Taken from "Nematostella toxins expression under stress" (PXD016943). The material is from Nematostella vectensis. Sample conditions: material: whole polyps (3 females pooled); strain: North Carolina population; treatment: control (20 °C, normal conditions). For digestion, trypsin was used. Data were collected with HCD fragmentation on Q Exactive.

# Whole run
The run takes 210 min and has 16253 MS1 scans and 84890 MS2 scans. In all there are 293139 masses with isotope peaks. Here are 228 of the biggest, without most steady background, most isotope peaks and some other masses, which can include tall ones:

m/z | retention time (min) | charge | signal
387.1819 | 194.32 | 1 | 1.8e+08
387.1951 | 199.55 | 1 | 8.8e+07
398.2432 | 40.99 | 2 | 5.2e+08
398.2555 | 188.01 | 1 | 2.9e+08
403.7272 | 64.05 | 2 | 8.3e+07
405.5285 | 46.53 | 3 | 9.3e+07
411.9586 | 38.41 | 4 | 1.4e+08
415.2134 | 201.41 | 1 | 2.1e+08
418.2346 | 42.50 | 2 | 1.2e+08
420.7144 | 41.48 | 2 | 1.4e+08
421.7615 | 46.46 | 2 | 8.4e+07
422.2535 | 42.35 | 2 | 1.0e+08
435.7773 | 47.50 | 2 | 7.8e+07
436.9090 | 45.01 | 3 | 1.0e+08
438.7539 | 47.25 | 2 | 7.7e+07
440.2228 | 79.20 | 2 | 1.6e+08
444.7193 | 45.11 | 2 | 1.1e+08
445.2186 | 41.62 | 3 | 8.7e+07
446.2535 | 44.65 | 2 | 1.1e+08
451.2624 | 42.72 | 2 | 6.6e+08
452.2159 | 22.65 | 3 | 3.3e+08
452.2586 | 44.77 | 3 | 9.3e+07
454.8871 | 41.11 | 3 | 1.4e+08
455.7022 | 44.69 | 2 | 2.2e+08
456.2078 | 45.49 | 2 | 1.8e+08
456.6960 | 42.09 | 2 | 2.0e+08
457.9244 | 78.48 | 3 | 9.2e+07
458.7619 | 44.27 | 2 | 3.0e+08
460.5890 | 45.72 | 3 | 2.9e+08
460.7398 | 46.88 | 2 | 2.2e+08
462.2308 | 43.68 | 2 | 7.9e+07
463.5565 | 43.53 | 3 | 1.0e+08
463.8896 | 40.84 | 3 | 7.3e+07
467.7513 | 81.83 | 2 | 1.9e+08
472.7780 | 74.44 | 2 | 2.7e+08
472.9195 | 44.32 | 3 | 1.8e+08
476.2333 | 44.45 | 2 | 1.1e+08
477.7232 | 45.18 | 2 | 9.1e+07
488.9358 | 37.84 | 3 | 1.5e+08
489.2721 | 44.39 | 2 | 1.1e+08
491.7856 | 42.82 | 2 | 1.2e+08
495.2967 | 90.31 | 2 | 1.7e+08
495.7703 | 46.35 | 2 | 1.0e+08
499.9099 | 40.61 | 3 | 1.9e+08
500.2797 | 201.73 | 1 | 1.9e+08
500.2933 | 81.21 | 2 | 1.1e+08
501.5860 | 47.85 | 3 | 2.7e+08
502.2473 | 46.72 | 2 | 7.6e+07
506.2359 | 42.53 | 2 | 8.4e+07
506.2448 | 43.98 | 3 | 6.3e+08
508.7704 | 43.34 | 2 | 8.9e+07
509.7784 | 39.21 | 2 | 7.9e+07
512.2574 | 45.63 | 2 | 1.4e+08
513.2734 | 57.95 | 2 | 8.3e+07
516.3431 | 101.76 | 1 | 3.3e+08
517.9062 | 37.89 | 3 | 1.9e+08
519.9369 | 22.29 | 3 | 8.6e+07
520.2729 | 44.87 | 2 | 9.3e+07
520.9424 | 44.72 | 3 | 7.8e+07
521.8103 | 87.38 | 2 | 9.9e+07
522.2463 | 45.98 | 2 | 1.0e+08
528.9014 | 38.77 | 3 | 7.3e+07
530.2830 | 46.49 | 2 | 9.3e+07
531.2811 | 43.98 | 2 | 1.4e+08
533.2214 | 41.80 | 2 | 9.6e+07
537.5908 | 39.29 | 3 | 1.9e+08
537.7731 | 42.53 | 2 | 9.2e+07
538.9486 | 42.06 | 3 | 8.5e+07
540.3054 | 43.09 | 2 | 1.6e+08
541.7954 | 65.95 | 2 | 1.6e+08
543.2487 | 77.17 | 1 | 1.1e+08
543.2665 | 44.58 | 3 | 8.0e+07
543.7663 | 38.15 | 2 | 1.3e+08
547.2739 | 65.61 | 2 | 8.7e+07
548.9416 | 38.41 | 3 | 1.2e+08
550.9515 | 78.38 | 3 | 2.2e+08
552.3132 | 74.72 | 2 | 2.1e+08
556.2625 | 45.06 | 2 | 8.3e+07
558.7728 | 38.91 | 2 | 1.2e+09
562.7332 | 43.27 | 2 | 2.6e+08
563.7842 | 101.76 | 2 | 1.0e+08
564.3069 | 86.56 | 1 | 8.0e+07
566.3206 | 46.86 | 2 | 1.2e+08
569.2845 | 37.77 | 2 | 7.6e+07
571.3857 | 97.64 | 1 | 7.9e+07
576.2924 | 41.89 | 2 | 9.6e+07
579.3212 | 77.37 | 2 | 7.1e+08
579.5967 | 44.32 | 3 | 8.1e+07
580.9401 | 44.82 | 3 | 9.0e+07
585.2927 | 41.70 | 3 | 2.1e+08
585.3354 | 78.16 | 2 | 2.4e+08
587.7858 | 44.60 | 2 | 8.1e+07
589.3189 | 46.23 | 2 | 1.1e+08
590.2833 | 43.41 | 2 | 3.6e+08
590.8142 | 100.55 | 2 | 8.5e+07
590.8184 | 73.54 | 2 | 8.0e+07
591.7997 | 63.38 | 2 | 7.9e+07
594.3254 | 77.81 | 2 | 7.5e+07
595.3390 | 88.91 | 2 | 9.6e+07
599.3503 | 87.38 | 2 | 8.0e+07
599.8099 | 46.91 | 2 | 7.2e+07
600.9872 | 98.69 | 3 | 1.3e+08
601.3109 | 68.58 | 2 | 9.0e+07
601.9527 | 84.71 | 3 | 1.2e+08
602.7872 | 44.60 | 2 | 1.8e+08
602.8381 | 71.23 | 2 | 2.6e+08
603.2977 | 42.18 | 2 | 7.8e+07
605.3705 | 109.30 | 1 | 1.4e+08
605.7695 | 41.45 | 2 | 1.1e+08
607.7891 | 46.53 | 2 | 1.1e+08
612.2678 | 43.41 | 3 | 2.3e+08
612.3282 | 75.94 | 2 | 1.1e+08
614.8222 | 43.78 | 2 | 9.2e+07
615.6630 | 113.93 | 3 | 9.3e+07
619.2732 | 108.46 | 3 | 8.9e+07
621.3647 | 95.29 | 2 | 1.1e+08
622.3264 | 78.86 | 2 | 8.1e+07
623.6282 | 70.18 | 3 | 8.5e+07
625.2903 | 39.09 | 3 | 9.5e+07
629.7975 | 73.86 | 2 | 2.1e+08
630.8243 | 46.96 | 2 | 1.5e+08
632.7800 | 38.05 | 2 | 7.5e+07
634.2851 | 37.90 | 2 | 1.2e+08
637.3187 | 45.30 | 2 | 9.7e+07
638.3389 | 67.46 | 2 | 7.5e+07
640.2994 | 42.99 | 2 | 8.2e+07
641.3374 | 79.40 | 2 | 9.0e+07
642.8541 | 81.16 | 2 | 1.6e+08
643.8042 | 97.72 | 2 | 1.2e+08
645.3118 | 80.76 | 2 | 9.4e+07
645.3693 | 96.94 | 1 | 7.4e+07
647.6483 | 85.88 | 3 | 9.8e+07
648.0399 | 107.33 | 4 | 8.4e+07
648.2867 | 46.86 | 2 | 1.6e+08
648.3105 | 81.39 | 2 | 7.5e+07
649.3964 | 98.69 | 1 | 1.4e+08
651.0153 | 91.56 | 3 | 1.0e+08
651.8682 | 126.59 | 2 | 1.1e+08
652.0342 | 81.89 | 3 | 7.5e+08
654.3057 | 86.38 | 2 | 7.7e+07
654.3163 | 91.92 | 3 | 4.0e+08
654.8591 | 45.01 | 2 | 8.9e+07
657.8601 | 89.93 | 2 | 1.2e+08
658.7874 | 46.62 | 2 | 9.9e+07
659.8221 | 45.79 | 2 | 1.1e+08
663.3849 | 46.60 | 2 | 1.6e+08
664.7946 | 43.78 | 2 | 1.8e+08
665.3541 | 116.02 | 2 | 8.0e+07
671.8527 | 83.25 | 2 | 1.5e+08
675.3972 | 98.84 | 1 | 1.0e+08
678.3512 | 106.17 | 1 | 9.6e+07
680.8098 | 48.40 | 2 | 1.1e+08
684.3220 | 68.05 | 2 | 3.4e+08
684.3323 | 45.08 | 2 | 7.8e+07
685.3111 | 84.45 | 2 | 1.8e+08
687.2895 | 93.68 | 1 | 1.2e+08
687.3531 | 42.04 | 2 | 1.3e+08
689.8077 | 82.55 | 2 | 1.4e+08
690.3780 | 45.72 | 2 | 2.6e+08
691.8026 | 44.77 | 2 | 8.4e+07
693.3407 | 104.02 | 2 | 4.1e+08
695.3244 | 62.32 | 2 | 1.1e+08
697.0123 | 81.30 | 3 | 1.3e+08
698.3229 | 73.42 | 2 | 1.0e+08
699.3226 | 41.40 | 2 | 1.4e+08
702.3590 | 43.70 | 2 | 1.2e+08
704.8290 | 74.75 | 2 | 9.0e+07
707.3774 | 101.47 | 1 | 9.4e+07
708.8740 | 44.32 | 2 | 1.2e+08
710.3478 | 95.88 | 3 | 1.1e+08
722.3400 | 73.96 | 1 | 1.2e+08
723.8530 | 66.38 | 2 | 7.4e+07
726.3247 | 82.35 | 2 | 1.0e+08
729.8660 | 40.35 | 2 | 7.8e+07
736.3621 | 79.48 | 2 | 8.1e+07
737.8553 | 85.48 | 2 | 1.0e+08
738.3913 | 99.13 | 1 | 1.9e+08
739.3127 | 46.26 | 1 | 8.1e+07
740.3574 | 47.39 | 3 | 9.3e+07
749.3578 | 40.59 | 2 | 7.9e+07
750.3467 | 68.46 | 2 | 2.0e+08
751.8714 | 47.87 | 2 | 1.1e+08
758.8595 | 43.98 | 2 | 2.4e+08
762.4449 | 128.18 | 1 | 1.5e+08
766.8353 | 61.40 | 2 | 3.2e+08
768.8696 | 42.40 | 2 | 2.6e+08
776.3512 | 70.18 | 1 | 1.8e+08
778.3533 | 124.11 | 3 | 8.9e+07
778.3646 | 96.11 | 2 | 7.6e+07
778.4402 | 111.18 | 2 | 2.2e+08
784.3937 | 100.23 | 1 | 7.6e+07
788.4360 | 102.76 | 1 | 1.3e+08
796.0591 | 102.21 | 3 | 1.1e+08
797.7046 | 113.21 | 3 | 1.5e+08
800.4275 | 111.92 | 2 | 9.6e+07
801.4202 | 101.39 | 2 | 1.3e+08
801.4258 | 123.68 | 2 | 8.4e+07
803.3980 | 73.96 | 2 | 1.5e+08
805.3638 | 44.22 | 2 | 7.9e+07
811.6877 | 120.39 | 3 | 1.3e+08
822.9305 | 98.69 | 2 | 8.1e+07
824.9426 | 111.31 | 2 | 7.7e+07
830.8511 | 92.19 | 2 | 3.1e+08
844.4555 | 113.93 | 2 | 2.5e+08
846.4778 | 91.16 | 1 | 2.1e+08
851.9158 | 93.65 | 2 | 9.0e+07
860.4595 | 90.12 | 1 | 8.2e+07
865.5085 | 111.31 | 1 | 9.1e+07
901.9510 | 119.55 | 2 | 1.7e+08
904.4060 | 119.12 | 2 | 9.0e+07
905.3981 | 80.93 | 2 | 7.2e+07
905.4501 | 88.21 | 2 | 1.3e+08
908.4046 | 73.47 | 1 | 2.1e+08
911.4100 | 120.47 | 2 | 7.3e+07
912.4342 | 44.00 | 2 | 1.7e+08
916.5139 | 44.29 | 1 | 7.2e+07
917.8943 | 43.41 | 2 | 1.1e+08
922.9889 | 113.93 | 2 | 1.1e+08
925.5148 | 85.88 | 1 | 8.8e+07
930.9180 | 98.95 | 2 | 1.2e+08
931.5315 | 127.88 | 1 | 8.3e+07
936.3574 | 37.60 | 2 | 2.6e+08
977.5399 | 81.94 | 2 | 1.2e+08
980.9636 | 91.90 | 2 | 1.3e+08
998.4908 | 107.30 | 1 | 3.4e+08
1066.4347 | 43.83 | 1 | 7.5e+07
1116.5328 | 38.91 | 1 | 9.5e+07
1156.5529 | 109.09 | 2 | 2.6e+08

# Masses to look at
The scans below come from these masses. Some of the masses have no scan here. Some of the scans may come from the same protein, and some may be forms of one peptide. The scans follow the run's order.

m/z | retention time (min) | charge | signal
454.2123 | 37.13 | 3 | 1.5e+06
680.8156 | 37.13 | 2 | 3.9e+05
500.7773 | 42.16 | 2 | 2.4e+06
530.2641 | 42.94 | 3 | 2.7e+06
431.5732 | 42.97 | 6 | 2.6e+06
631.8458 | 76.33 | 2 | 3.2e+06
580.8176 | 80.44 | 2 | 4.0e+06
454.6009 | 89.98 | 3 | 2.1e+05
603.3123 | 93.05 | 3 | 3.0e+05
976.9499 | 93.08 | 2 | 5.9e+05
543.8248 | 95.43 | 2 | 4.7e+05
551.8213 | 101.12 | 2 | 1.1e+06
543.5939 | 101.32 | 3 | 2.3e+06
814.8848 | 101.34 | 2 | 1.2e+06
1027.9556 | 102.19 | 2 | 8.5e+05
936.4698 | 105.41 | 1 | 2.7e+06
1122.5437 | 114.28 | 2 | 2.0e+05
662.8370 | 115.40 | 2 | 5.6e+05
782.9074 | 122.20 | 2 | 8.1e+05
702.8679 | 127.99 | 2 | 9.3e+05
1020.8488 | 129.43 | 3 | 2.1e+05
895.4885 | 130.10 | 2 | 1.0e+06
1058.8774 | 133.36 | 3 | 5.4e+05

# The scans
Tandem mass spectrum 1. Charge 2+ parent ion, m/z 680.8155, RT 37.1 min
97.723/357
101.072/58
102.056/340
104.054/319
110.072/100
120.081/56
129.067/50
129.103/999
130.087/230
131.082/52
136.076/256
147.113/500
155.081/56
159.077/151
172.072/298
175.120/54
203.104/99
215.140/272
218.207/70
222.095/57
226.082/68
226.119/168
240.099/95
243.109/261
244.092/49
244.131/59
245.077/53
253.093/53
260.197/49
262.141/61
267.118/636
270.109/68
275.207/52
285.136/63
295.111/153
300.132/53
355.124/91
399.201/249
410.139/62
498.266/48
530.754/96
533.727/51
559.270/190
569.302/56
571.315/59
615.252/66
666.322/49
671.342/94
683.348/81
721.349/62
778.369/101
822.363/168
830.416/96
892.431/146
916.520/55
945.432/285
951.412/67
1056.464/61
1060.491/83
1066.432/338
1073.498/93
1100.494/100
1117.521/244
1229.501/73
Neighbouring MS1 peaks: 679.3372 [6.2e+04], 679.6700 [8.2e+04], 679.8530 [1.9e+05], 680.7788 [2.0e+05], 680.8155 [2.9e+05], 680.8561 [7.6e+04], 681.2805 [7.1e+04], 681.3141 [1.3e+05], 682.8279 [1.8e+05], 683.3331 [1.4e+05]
Annotated peaks: 101.072: Imm-Q, 102.056: Imm-E, 110.072: Imm-H, 120.081: Imm-F, 129.103: y_1-H2O, 130.087: y_1-NH3, 131.082: a_2, 147.113: y_1, 159.077: b_2, 244.131: y_2-H2O, 262.141: y_2, 270.109: b_3-H2O, 399.201: y_3, 498.266: y_4, 569.302: y_5, 666.322: y_6-NH3, 683.348: y_6, 830.416: y_7, 945.432: y_8, 1056.464: y_9-NH3, 1073.498: y_9
Leading candidate: ASEQDFNAVHDK
Estimated probability: 99%
From: Lysine--tRNA ligase (NEMVEDRAFT_v1g228574, A7RR97)

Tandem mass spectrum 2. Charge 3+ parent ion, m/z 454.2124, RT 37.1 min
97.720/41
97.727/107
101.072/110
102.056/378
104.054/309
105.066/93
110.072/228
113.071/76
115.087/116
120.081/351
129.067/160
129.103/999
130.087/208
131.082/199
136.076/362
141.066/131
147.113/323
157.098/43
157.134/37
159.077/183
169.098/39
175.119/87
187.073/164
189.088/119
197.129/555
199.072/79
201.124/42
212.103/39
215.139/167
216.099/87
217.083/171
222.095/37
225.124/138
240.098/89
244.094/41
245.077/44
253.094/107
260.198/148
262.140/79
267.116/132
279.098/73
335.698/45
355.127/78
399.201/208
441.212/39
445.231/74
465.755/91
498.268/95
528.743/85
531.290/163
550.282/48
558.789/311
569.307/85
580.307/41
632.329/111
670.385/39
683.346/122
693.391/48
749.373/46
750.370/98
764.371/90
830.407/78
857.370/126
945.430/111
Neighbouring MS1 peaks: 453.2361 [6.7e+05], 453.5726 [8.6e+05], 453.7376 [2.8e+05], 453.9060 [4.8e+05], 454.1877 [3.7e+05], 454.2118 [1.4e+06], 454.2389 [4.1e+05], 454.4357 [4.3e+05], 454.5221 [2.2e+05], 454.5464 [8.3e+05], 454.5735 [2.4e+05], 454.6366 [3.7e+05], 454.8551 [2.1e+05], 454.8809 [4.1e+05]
Same neutral mass as scan 1, at another charge and at about the same time. Recurring here: scan 1's y_1, y_2, y_3, y_4, y_5, y_6, y_7 and y_8.
Annotated peaks: 101.072: Imm-Q, 102.056: Imm-E, 110.072: Imm-H, 120.081: Imm-F, 129.103: y_1-H2O, 130.087: y_1-NH3, 131.082: a_2, 141.066: b_2-H2O, 147.113: y_1, 159.077: b_2, 262.140: y_2, 399.201: y_3, 498.268: y_4, 528.743: y_9-NH3 2+, 569.307: y_5, 683.346: y_6, 830.407: y_7, 945.430: y_8
Leading candidate: ASEQDFNAVHDK
Estimated probability: 99%
From: Lysine--tRNA ligase (NEMVEDRAFT_v1g228574, A7RR97)

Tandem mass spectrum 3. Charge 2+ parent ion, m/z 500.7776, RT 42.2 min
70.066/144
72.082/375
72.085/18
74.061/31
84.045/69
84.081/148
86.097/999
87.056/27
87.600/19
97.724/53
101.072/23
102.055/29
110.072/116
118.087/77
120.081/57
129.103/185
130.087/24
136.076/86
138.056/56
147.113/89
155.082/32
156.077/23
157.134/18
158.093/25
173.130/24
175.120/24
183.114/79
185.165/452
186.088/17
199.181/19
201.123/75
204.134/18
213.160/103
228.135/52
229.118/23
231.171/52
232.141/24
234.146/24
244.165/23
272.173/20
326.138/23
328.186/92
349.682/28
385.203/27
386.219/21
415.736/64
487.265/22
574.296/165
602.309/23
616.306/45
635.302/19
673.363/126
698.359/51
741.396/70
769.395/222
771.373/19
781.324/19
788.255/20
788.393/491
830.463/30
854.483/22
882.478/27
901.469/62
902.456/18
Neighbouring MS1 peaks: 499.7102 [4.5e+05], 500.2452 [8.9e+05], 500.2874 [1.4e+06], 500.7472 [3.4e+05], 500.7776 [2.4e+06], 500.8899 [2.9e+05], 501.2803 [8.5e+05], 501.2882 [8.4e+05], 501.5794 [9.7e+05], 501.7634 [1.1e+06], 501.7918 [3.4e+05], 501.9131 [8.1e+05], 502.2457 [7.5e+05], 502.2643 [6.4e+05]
Annotated peaks: 70.066: Imm-P, 72.082: Imm-V, 74.061: Imm-T, 86.097: Imm-L/I, 87.056: Imm-N, 158.093: y_1-NH3, 175.120: y_1, 185.165: a_2, 201.123: ID-CO internal, 213.160: b_2, 229.118: ID internal, 272.173: y_2, 328.186: b_3, 386.219: y_3, 487.265: y_4, 574.296: y_5, 673.363: y_6, 771.373: y_7-NH3, 788.393: y_7, 901.469: y_8
Leading candidate: VIDVSTNPR
Estimated probability: 99%
From: Methanethiol oxidase (NEMVEDRAFT_v1g105540, A7S5L3)

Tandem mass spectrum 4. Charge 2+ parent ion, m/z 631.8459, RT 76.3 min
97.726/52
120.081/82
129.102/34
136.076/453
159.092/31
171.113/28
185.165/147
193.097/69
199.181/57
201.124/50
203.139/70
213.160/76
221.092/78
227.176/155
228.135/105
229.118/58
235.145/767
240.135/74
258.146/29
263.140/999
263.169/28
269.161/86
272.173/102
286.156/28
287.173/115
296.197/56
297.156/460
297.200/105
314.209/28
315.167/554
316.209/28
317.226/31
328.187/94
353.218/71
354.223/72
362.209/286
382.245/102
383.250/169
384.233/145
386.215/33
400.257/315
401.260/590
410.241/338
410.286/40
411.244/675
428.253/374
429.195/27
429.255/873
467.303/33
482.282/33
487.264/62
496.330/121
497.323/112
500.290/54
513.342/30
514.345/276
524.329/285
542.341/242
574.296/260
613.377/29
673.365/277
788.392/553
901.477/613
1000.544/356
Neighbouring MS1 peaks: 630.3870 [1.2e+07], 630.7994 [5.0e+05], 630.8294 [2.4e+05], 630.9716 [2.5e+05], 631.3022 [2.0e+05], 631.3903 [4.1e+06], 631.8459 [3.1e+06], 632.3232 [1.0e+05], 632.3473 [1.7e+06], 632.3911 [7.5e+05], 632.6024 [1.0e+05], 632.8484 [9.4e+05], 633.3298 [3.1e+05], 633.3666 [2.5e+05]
Against scan 3, this peptide measures about 262.14 Da heavier. Shared peaks include that scan's y_2, y_3, y_4, y_5, y_6, y_7 and y_8.
Annotated peaks: 136.076: Imm-Y, 235.145: a_2, 263.140: b_2, 272.173: y_2, 328.187: VID internal, 362.209: b_3, 386.215: y_3, 487.264: y_4, 574.296: y_5, 673.365: y_6, 788.392: y_7, 901.477: y_8, 1000.544: y_9
Leading candidate: VYVIDVSTNPR
Estimated probability: 99%
From: Methanethiol oxidase (NEMVEDRAFT_v1g105540, A7S5L3)

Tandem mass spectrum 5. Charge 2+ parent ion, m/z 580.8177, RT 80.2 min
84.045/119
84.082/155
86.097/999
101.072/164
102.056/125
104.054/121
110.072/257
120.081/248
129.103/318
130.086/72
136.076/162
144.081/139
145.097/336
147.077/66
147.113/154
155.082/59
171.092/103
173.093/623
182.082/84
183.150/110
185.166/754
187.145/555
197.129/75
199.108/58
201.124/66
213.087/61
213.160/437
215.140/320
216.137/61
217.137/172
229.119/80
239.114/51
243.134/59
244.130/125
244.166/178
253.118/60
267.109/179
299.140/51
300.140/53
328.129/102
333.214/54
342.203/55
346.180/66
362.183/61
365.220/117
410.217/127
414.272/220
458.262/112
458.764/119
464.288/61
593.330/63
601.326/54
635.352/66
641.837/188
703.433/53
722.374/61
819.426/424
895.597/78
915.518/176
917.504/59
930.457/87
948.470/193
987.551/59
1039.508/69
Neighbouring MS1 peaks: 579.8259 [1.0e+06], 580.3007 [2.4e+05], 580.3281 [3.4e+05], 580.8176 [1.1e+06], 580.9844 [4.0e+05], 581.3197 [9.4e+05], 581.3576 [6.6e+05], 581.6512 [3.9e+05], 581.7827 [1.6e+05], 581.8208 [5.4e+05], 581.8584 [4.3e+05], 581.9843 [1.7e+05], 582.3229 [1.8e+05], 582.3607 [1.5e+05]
Annotated peaks: 84.045: Imm-E-H2O, 84.082: Imm-K-NH3, 86.097: Imm-L/I, 102.056: Imm-E, 120.081: Imm-F, 129.103: y_1-H2O, 130.086: y_1-NH3, 147.113: y_1, 185.166: a_2, 201.124: y_2-NH3, 213.160: b_2, 342.203: b_3, 365.220: y_3, 410.217: y_7 2+, 464.288: y_4, 593.330: y_5, 722.374: y_6, 819.426: y_7, 930.457: y_8-H2O, 948.470: y_8
Leading candidate: IVEPEEVFAK
Estimated probability: 99%
From: Methanethiol oxidase (NEMVEDRAFT_v1g105540, A7S5L3)

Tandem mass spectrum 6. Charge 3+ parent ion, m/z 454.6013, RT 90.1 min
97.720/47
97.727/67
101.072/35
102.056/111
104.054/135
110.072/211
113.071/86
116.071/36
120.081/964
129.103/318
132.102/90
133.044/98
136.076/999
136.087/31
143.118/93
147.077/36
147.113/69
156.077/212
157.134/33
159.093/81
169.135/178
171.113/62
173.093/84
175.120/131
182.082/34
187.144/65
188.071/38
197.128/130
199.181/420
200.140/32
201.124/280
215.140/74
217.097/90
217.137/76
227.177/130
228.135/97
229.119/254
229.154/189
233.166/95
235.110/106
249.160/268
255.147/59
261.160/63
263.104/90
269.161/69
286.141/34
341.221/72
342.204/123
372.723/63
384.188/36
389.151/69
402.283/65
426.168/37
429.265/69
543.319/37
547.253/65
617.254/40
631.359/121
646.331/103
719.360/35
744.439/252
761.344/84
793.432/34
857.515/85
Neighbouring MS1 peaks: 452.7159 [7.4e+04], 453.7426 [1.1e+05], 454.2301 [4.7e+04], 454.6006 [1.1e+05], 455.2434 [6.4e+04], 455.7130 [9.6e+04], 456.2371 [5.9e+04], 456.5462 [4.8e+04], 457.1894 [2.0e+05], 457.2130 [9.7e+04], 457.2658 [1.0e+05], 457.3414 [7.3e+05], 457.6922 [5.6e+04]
Annotated peaks: 136.076: Imm-Y, 175.120: y_1, 249.160: a_2, 341.221: ILN internal, 342.204: LDL internal, 372.723: y_6 2+, 402.283: y_3, 429.265: y_7 2+, 543.319: y_9 2+, 631.359: y_5, 744.439: y_6, 857.515: y_7
Leading candidate: YLDLILNDKVR
Estimated probability: 99%
From: Lysine--tRNA ligase (NEMVEDRAFT_v1g228574, A7RR97)

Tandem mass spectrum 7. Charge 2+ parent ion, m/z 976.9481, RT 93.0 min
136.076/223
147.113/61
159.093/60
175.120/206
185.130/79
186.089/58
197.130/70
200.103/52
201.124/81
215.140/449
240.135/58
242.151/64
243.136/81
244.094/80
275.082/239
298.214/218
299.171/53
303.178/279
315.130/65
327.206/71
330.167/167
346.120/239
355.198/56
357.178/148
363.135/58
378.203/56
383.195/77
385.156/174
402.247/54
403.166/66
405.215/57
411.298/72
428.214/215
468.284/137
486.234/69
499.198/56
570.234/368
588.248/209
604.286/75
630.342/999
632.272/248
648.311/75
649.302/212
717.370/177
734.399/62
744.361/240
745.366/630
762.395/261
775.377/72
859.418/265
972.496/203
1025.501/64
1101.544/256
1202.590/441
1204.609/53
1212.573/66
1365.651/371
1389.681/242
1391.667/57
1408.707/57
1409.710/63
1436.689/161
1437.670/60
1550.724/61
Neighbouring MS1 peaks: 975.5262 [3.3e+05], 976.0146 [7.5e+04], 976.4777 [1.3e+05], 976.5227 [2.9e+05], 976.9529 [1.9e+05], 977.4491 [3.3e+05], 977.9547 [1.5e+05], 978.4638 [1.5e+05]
Annotated peaks: 136.076: Imm-Y, 175.120: y_1, 186.089: NA internal, 215.140: a_2, 243.136: b_2, 275.082: C[Carbamidomethyl]N internal, 303.178: y_2, 346.120: C[Carbamidomethyl]NA internal, 357.178: ELN internal, 385.156: b_3-H2O, 402.247: y_3, 403.166: b_3, 499.198: b_4-H2O, 570.234: b_5-H2O, 588.248: b_5, 630.342: y_5, 745.366: y_6, 859.418: y_7, 972.496: y_8, 1101.544: y_9, 1202.590: y_10, 1365.651: y_11, 1436.689: y_12, 1550.724: y_13
Leading candidate: EIC[Carbamidomethyl]NAYTELNDPMVQR
Estimated probability: 99%
From: Lysine--tRNA ligase (NEMVEDRAFT_v1g228574, A7RR97)

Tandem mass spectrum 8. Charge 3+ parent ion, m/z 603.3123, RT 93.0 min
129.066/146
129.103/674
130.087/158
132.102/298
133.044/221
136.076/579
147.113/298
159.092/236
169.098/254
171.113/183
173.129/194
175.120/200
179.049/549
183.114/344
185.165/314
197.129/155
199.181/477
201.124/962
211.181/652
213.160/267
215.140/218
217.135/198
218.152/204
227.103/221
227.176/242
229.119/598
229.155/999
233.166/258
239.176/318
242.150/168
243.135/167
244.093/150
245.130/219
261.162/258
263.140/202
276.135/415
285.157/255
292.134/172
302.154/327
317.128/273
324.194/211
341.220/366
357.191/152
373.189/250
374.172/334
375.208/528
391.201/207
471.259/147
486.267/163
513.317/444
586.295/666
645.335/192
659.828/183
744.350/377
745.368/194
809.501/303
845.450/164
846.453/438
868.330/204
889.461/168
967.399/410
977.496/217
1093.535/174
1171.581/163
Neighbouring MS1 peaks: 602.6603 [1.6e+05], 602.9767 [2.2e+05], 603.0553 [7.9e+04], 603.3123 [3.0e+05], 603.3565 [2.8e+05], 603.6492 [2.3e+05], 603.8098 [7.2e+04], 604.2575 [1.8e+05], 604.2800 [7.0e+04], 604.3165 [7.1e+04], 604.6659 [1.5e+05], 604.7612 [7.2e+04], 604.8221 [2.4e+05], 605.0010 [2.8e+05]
Annotated peaks: 129.103: y_1-H2O, 130.087: y_1-NH3, 147.113: y_1, 201.124: a_2, 229.119: b_2, 324.194: b_3-H2O, 471.259: b_4-H2O, 586.295: y_10 2+, 645.335: b_11 2+, 659.828: y_11 2+, 744.350: y_6, 1171.581: y_10
Leading candidate: EVLFFPAMKPEENQK with an M+1 precursor
Estimated probability: 90%
From: Lysine--tRNA ligase (NEMVEDRAFT_v1g228574, A7RR97)

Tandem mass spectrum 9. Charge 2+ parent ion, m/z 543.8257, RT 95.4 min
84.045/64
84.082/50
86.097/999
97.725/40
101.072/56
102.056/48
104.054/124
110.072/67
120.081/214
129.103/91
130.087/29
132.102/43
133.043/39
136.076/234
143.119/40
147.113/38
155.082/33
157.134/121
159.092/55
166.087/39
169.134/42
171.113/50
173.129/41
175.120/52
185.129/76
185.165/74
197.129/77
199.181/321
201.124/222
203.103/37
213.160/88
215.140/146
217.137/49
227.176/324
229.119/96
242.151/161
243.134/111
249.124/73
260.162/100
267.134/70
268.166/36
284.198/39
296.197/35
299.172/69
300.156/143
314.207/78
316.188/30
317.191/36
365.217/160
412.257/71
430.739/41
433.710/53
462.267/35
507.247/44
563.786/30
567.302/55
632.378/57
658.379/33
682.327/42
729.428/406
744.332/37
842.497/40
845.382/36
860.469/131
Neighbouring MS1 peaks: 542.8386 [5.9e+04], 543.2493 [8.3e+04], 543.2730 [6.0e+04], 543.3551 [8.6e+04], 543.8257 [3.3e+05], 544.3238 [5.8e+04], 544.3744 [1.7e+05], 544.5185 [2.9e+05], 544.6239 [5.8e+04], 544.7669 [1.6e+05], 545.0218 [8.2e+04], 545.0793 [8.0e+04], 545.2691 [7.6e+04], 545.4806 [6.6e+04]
Annotated peaks: 86.097: Imm-L/I, 104.054: Imm-M, 143.119: GL-CO internal, 155.082: PG internal, 171.113: GL internal, 173.129: IS-CO internal, 175.120: y_1, 199.181: a_2, 201.124: IS internal, 227.176: b_2, 268.166: PGL internal, 284.198: GLI internal, 296.197: LIS-H2O internal, 314.207: LIS internal, 365.217: y_7 2+, 430.739: y_8 2+, 462.267: y_4, 632.378: y_6, 729.428: y_7, 860.469: y_8
Leading candidate: LIMPGLISSR
Estimated probability: 98%
From: Methanethiol oxidase (NEMVEDRAFT_v1g105540, A7S5L3)

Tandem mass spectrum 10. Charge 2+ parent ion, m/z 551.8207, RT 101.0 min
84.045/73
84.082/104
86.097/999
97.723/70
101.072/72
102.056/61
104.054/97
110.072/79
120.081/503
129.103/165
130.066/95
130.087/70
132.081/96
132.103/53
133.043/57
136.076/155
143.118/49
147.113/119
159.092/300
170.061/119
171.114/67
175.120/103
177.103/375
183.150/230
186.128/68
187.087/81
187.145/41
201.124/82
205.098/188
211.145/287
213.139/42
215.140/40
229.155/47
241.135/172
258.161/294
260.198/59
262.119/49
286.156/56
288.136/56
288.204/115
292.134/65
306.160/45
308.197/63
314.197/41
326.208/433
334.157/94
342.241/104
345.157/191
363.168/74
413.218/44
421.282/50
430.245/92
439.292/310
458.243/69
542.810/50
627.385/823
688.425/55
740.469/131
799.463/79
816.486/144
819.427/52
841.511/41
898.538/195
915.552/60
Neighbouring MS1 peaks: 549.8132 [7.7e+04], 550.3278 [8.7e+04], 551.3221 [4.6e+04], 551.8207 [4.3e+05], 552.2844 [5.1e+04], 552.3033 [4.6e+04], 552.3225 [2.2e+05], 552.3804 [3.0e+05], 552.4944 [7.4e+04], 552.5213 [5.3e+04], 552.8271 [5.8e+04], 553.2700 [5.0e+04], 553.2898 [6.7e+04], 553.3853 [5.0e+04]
Annotated peaks: 84.045: Imm-E-H2O, 86.097: Imm-L/I, 102.056: Imm-E, 120.081: Imm-F, 175.120: y_1, 177.103: a_2, 183.150: IP-CO internal, 187.087: b_2-H2O, 187.145: TI-CO internal, 205.098: b_2, 211.145: IP internal, 215.140: TI internal, 262.119: b_3, 288.204: y_2, 314.197: y_5 2+, 345.157: b_4-H2O, 363.168: b_4, 458.243: b_5-H2O, 542.810: precursor-H2O 2+, 627.385: y_5, 740.469: y_6, 841.511: y_7, 898.538: y_8
Leading candidate: GFGTIPLEIR
Estimated probability: 99%
From: Methanethiol oxidase (NEMVEDRAFT_v1g105540, A7S5L3)

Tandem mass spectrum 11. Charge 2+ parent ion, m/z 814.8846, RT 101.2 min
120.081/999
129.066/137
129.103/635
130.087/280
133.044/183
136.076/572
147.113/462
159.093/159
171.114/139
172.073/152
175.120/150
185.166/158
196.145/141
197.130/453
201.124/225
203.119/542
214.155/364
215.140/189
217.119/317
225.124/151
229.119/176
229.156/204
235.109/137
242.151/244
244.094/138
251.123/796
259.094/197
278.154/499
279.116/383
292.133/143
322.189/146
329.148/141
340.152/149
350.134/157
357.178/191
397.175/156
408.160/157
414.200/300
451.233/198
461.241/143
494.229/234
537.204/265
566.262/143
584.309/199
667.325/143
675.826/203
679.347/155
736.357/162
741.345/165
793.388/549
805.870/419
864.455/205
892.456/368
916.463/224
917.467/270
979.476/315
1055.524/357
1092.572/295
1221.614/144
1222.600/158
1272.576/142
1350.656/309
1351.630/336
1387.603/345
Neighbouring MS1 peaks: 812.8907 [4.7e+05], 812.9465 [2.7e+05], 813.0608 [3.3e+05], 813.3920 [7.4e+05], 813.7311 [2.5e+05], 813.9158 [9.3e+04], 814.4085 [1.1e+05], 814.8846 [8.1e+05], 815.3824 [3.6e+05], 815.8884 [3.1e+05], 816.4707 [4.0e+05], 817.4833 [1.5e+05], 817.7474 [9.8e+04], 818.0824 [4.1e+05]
Annotated peaks: 120.081: Imm-F, 129.103: y_1-H2O, 130.087: y_1-NH3, 147.113: y_1, 251.123: a_2, 278.154: y_2, 279.116: b_2, 408.160: b_3, 494.229: y_4, 537.204: b_4, 667.325: y_11-NH3 2+, 675.826: y_11 2+, 736.357: y_6, 741.345: y_12 2+, 805.870: precursor-H2O 2+, 864.455: y_7, 979.476: y_8, 1092.572: y_9, 1221.614: y_10, 1350.656: y_11, 1351.630: b_11
Leading candidate: FMEEIDKEISEMK
Estimated probability: 99%
From: Actin-related protein 2/3 complex subunit 4 (NEMVEDRAFT_v1g236559, A7RRG4)

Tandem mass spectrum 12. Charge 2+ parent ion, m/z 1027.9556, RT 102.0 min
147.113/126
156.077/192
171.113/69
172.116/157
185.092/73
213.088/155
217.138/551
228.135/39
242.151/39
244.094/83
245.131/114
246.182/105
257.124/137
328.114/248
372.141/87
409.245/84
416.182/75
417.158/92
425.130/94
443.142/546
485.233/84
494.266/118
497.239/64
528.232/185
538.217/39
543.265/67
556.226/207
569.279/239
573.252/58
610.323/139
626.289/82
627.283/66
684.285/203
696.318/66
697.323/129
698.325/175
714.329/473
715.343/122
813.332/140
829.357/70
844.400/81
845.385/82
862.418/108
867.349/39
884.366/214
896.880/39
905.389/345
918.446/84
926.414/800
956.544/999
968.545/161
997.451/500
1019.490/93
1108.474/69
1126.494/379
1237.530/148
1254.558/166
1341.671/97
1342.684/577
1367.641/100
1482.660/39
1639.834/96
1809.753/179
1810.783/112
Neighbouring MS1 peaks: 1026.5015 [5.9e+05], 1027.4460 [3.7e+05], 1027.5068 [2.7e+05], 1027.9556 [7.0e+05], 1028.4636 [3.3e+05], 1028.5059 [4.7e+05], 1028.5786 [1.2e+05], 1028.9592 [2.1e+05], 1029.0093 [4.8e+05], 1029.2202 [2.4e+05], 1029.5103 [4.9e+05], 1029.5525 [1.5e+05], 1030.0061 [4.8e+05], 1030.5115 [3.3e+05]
Annotated peaks: 147.113: y_1, 217.138: a_2, 245.131: b_2, 246.182: y_2, 328.114: PDD internal, 409.245: y_3, 443.142: PDDD internal, 556.226: PDDDL internal, 569.279: y_4, 684.285: PDDDLQ internal, 698.325: y_5, 829.357: y_6, 896.880: y_15-NH3 2+, 905.389: y_15 2+, 926.414: y_7, 997.451: y_8, 1108.474: y_9-H2O, 1126.494: y_9, 1237.530: y_10-NH3, 1254.558: y_10, 1367.641: y_11, 1482.660: y_12, 1809.753: y_15
Leading candidate: MIPDDDLQEAPMEC[Carbamidomethyl]YVK with an M+1 precursor
Estimated probability: 99%
From: Methanethiol oxidase (NEMVEDRAFT_v1g105540, A7S5L3)

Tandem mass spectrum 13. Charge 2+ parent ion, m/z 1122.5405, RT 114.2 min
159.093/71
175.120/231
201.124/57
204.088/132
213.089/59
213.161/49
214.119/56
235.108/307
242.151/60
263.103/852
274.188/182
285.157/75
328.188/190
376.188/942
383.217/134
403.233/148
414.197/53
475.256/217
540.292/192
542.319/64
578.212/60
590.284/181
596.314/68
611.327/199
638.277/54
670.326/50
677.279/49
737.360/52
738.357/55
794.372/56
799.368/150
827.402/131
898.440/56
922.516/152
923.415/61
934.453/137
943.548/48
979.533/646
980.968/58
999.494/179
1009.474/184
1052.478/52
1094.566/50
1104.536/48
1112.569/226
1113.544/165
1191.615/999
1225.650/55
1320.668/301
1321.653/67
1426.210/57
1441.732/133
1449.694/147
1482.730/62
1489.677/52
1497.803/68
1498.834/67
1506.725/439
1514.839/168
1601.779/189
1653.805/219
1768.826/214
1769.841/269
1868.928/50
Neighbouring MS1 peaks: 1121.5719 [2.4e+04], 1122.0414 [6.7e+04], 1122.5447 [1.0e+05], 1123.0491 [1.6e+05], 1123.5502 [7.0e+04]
Annotated peaks: 175.120: y_1, 213.089: PD internal, 213.161: LV internal, 235.108: a_2, 263.103: b_2, 274.188: y_2, 328.188: LVD internal, 376.188: b_3, 403.233: y_3, 475.256: b_4, 540.292: y_4, 590.284: b_5, 596.314: y_11 2+, 611.327: y_5, 737.360: b_6, 738.357: b_6 iso1, 794.372: b_7, 827.402: y_15 2+, 922.516: y_8, 923.415: b_8, 934.453: y_17 2+, 979.533: y_9, 1094.566: y_10, 1191.615: y_11, 1320.668: y_12, 1449.694: y_13, 1506.725: y_14, 1653.805: y_15, 1768.826: y_16, 1769.841: y_16 iso1
Leading candidate: DFLVDFGEEPDGPTLAHEVR with an M+1 precursor
Estimated probability: 99%
From: Methanethiol oxidase (NEMVEDRAFT_v1g105540, A7S5L3)

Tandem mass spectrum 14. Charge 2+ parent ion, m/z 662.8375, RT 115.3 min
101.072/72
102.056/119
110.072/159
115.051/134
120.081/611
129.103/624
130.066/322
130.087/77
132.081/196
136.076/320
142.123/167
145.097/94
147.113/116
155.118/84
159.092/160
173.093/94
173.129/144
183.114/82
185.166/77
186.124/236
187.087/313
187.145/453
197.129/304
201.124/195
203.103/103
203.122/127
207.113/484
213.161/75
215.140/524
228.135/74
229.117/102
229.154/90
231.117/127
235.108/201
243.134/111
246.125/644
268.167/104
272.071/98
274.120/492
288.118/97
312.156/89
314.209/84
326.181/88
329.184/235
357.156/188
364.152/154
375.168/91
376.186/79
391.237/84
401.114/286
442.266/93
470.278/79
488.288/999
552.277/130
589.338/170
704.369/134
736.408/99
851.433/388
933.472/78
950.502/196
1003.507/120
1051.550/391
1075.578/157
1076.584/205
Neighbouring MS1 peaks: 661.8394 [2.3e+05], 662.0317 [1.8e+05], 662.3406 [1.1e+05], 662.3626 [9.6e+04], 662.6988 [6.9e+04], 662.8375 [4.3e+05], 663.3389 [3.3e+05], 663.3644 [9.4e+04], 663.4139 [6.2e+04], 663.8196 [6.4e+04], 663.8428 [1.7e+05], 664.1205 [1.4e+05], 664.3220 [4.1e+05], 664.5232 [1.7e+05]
Annotated peaks: 120.081: Imm-F, 129.103: y_1-H2O, 130.087: y_1-NH3, 147.113: y_1, 159.092: Imm-W, 246.125: a_2, 274.120: b_2, 357.156: b_3-H2O, 364.152: DFT internal, 375.168: b_3, 391.237: y_3, 470.278: y_4-H2O, 488.288: y_4, 589.338: y_5, 736.408: y_6, 851.433: y_7, 933.472: y_8-NH3, 950.502: y_8, 1051.550: y_9
Leading candidate: SWTVDFTPPFK
Estimated probability: 99%
From: Lysine--tRNA ligase (NEMVEDRAFT_v1g228574, A7RR97)

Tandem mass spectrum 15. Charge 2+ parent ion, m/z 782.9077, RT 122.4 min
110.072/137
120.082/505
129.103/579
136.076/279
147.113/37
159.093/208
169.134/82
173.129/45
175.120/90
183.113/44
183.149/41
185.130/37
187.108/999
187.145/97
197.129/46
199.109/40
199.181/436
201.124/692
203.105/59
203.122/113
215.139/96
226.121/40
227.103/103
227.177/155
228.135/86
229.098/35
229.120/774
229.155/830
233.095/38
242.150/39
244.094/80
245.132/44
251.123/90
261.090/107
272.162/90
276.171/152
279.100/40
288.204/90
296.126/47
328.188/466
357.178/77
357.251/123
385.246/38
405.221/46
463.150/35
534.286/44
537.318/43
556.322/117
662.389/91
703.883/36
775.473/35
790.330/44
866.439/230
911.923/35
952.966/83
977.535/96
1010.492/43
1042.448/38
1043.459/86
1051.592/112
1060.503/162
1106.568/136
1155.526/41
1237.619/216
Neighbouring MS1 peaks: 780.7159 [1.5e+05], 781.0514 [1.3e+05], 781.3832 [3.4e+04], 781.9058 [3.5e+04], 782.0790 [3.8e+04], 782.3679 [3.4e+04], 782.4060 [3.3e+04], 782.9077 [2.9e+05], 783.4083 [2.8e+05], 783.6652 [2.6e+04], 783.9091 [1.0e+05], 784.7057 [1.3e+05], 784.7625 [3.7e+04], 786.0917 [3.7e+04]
Annotated peaks: no ion series assigned
Leading candidate: not identified

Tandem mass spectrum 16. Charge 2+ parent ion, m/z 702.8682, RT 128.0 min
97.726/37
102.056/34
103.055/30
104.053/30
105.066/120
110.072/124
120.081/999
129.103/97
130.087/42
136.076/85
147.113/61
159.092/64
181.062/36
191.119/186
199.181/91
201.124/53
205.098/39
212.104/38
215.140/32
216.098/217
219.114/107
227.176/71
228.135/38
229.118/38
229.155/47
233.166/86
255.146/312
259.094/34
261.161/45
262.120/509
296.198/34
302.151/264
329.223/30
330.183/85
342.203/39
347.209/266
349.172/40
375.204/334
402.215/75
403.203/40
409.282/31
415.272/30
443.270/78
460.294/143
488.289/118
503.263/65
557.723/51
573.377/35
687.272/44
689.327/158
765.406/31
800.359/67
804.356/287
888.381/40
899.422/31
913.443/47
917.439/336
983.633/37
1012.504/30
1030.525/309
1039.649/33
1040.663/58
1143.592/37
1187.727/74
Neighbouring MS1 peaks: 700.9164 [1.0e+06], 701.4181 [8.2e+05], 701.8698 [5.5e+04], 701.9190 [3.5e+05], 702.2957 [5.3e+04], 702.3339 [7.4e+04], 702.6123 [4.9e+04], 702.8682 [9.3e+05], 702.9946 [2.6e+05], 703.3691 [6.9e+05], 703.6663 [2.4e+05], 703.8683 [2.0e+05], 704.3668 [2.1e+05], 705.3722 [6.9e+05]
Annotated peaks: 102.056: Imm-E, 110.072: Imm-H, 120.081: Imm-F, 199.181: IL-CO internal, 201.124: LD-CO internal, 205.098: GF internal, 227.176: IL internal, 229.118: LD internal, 233.166: FI-CO internal, 255.146: y_2, 261.161: FI internal, 262.120: b_3, 342.203: LLD internal, 347.209: a_4, 375.204: b_4, 402.215: y_3, 460.294: a_5, 488.289: b_5, 503.263: y_4, 689.327: y_6, 804.356: y_7, 899.422: y_8-H2O, 917.439: y_8, 1012.504: y_9-H2O, 1030.525: y_9
Leading candidate: GGFILLDGETFHV
Estimated probability: 99%
From: Methanethiol oxidase (NEMVEDRAFT_v1g105540, A7S5L3)

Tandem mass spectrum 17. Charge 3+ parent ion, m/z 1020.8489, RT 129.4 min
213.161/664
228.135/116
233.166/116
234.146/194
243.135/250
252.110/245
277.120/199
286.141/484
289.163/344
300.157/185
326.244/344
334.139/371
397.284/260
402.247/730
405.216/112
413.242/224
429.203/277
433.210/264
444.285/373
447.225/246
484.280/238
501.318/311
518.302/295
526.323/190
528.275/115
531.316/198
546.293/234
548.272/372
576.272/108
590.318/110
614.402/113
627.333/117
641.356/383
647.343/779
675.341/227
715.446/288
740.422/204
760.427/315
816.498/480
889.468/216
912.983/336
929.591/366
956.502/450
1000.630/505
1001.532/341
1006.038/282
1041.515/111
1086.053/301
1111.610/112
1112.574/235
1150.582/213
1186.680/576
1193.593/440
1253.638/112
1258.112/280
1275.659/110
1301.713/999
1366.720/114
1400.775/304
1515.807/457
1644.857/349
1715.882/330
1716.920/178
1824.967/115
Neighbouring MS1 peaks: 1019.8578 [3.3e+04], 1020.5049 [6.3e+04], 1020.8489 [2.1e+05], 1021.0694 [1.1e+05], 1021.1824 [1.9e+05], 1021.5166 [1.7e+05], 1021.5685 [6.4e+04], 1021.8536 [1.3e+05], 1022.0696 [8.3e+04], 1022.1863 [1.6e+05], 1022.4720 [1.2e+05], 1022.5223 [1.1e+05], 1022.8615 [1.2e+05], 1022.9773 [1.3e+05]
Annotated peaks: 234.146: y_2, 286.141: b_3, 334.139: GEF internal, 405.216: a_4, 433.210: b_4, 444.285: y_4, 447.225: GEFL internal, 518.302: a_5, 528.275: b_5-H2O, 531.316: y_5, 546.293: b_5, 647.343: a_6, 675.341: b_6, 912.983: y_16 2+, 956.502: y_17 2+, 1001.532: y_9, 1006.038: y_18 2+, 1086.053: y_19 2+, 1193.593: y_21 2+, 1253.638: y_11, 1258.112: y_22 2+, 1366.720: y_12, 1824.967: y_16
Leading candidate: VGEFLESQC[Carbamidomethyl]VSPTFIIDHPEIMSPLSK
Estimated probability: 99%
From: Lysine--tRNA ligase (NEMVEDRAFT_v1g228574, A7RR97)

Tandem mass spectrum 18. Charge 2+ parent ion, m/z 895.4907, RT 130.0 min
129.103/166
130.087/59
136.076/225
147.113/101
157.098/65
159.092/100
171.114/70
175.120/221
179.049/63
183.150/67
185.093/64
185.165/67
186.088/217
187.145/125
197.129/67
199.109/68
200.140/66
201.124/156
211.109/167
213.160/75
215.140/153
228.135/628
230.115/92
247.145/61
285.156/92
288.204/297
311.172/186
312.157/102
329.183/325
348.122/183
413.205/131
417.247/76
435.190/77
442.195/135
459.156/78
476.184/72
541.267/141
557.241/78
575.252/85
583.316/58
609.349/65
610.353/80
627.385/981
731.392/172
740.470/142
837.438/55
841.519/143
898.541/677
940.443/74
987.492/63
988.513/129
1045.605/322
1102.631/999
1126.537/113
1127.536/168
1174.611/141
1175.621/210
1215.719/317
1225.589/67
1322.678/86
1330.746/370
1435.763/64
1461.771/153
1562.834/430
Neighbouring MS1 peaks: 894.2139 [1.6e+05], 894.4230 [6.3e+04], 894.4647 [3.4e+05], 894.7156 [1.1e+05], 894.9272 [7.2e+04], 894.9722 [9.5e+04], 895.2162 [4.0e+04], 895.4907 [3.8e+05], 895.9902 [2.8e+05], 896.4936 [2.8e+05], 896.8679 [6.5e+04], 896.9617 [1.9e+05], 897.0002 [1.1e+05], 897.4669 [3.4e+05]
Compared with scan 10, this peptide measures about 687.34 Da heavier. Shared peaks include scan 10's y_1, y_2, y_5, y_6, y_7 and y_8.
Annotated peaks: 171.114: LG internal, 175.120: y_1, 187.145: TI-CO internal, 197.129: TI-H2O internal, 200.140: a_2, 211.109: b_2-NH3, 215.140: TI internal, 228.135: b_2, 230.115: QT internal, 288.204: y_2, 311.172: b_3-H2O, 312.157: b_3-NH3, 329.183: b_3, 348.122: TMD internal, 417.247: y_3, 476.184: QTMD internal, 557.241: b_5-H2O, 575.252: b_5, 610.353: y_5-NH3, 627.385: y_5, 731.392: y_13 2+, 740.470: y_6, 837.438: y_15-NH3 2+, 841.519: y_7, 898.541: y_8, 1045.605: y_9, 1102.631: y_10, 1215.719: y_11, 1330.746: y_12, 1461.771: y_13, 1562.834: y_14
Leading candidate: VQTMDLGFGTIPLEIR
Estimated probability: 99%
From: Methanethiol oxidase (NEMVEDRAFT_v1g105540, A7S5L3)

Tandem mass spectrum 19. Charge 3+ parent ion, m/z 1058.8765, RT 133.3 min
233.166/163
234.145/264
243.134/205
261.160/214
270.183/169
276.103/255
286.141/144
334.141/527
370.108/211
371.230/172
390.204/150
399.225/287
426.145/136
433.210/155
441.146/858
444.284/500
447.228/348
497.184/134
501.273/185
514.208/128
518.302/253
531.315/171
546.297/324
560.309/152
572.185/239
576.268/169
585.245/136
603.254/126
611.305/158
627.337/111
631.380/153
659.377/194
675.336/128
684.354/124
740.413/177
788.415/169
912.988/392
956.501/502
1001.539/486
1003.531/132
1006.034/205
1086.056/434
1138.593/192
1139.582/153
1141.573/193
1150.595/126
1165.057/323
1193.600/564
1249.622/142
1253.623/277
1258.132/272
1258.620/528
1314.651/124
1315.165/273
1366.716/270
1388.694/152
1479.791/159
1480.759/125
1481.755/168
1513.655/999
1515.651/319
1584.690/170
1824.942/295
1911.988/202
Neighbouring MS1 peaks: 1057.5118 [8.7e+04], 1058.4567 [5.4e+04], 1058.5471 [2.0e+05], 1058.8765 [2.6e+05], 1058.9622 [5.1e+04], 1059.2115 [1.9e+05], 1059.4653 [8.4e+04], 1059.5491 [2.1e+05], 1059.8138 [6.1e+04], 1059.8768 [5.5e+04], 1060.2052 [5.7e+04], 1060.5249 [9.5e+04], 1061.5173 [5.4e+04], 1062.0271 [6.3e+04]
Annotated peaks: 233.166: FL-CO internal, 234.145: y_2, 243.134: LE internal, 261.160: FL internal, 270.183: b_3, 286.141: VGE internal, 334.141: GEF internal, 371.230: a_4, 390.204: EFL internal, 399.225: b_4, 433.210: VGEF internal, 444.284: y_4, 447.228: GEFL internal, 501.273: y_9 2+, 518.302: a_5, 531.315: y_5, 546.297: b_5, 631.380: a_6, 659.377: b_6, 675.336: y_12-NH3 2+, 788.415: b_7, 912.988: y_16 2+, 956.501: y_17 2+, 1001.539: y_9, 1006.034: y_18 2+, 1086.056: y_19 2+, 1138.593: y_10, 1141.573: y_20-NH3 2+, 1193.600: y_21 2+, 1249.622: y_22-NH3 2+, 1253.623: y_11, 1258.132: y_22 2+, 1314.651: y_23 2+, 1366.716: y_12, 1479.791: y_13, 1824.942: y_16, 1911.988: y_17
Leading candidate: LVGEFLESQC[Carbamidomethyl]VSPTFIIDHPEIMSPLSK with an M+1 precursor
Estimated probability: 99%
From: Lysine--tRNA ligase (NEMVEDRAFT_v1g228574, A7RR97)

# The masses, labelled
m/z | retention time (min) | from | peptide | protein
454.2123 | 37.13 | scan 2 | ASEQDFNAVHDK | Lysine--tRNA ligase (A7RR97)
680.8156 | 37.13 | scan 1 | ASEQDFNAVHDK | Lysine--tRNA ligase (A7RR97)
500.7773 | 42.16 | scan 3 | VIDVSTNPR | Methanethiol oxidase (A7S5L3)
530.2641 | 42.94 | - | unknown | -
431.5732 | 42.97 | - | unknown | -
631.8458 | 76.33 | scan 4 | VYVIDVSTNPR | Methanethiol oxidase (A7S5L3)
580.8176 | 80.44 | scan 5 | IVEPEEVFAK | Methanethiol oxidase (A7S5L3)
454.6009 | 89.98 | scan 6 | YLDLILNDKVR | Lysine--tRNA ligase (A7RR97)
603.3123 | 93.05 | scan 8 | EVLFFPAMKPEENQK with an M+1 precursor | Lysine--tRNA ligase (A7RR97)
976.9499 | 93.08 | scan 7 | EIC[Carbamidomethyl]NAYTELNDPMVQR | Lysine--tRNA ligase (A7RR97)
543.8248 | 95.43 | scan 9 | LIMPGLISSR | Methanethiol oxidase (A7S5L3)
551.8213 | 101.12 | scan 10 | GFGTIPLEIR | Methanethiol oxidase (A7S5L3)
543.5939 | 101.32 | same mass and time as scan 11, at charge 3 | FMEEIDKEISEMK | Actin-related protein 2/3 complex subunit 4 (A7RRG4)
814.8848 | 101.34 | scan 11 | FMEEIDKEISEMK | Actin-related protein 2/3 complex subunit 4 (A7RRG4)
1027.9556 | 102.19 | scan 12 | MIPDDDLQEAPMEC[Carbamidomethyl]YVK with an M+1 precursor | Methanethiol oxidase (A7S5L3)
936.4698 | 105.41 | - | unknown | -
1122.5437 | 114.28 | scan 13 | DFLVDFGEEPDGPTLAHEVR with an M+1 precursor | Methanethiol oxidase (A7S5L3)
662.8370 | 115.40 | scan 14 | SWTVDFTPPFK | Lysine--tRNA ligase (A7RR97)
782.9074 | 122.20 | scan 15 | unknown | -
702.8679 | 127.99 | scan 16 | GGFILLDGETFHV | Methanethiol oxidase (A7S5L3)
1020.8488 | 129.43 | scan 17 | VGEFLESQC[Carbamidomethyl]VSPTFIIDHPEIMSPLSK | Lysine--tRNA ligase (A7RR97)
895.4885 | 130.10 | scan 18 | VQTMDLGFGTIPLEIR | Methanethiol oxidase (A7S5L3)
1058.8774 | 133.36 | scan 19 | LVGEFLESQC[Carbamidomethyl]VSPTFIIDHPEIMSPLSK with an M+1 precursor | Lysine--tRNA ligase (A7RR97)

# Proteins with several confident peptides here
- Scans 1, 2, 6, 7, 8, 14, 17 and 19: 7 peptides of Lysine--tRNA ligase (NEMVEDRAFT_v1g228574, A7RR97). These scans cover residues 136-147, 203-213, 358-368, 423-450, 470-485 and 542-556 of its 569 residues.
- Scans 3, 4, 5, 9, 10, 12, 13, 16 and 18: 9 peptides of Methanethiol oxidase (NEMVEDRAFT_v1g105540, A7S5L3). These scans cover residues 88-108, 115-124, 155-167, 233-248, 357-373 and 435-454 of its 466 residues.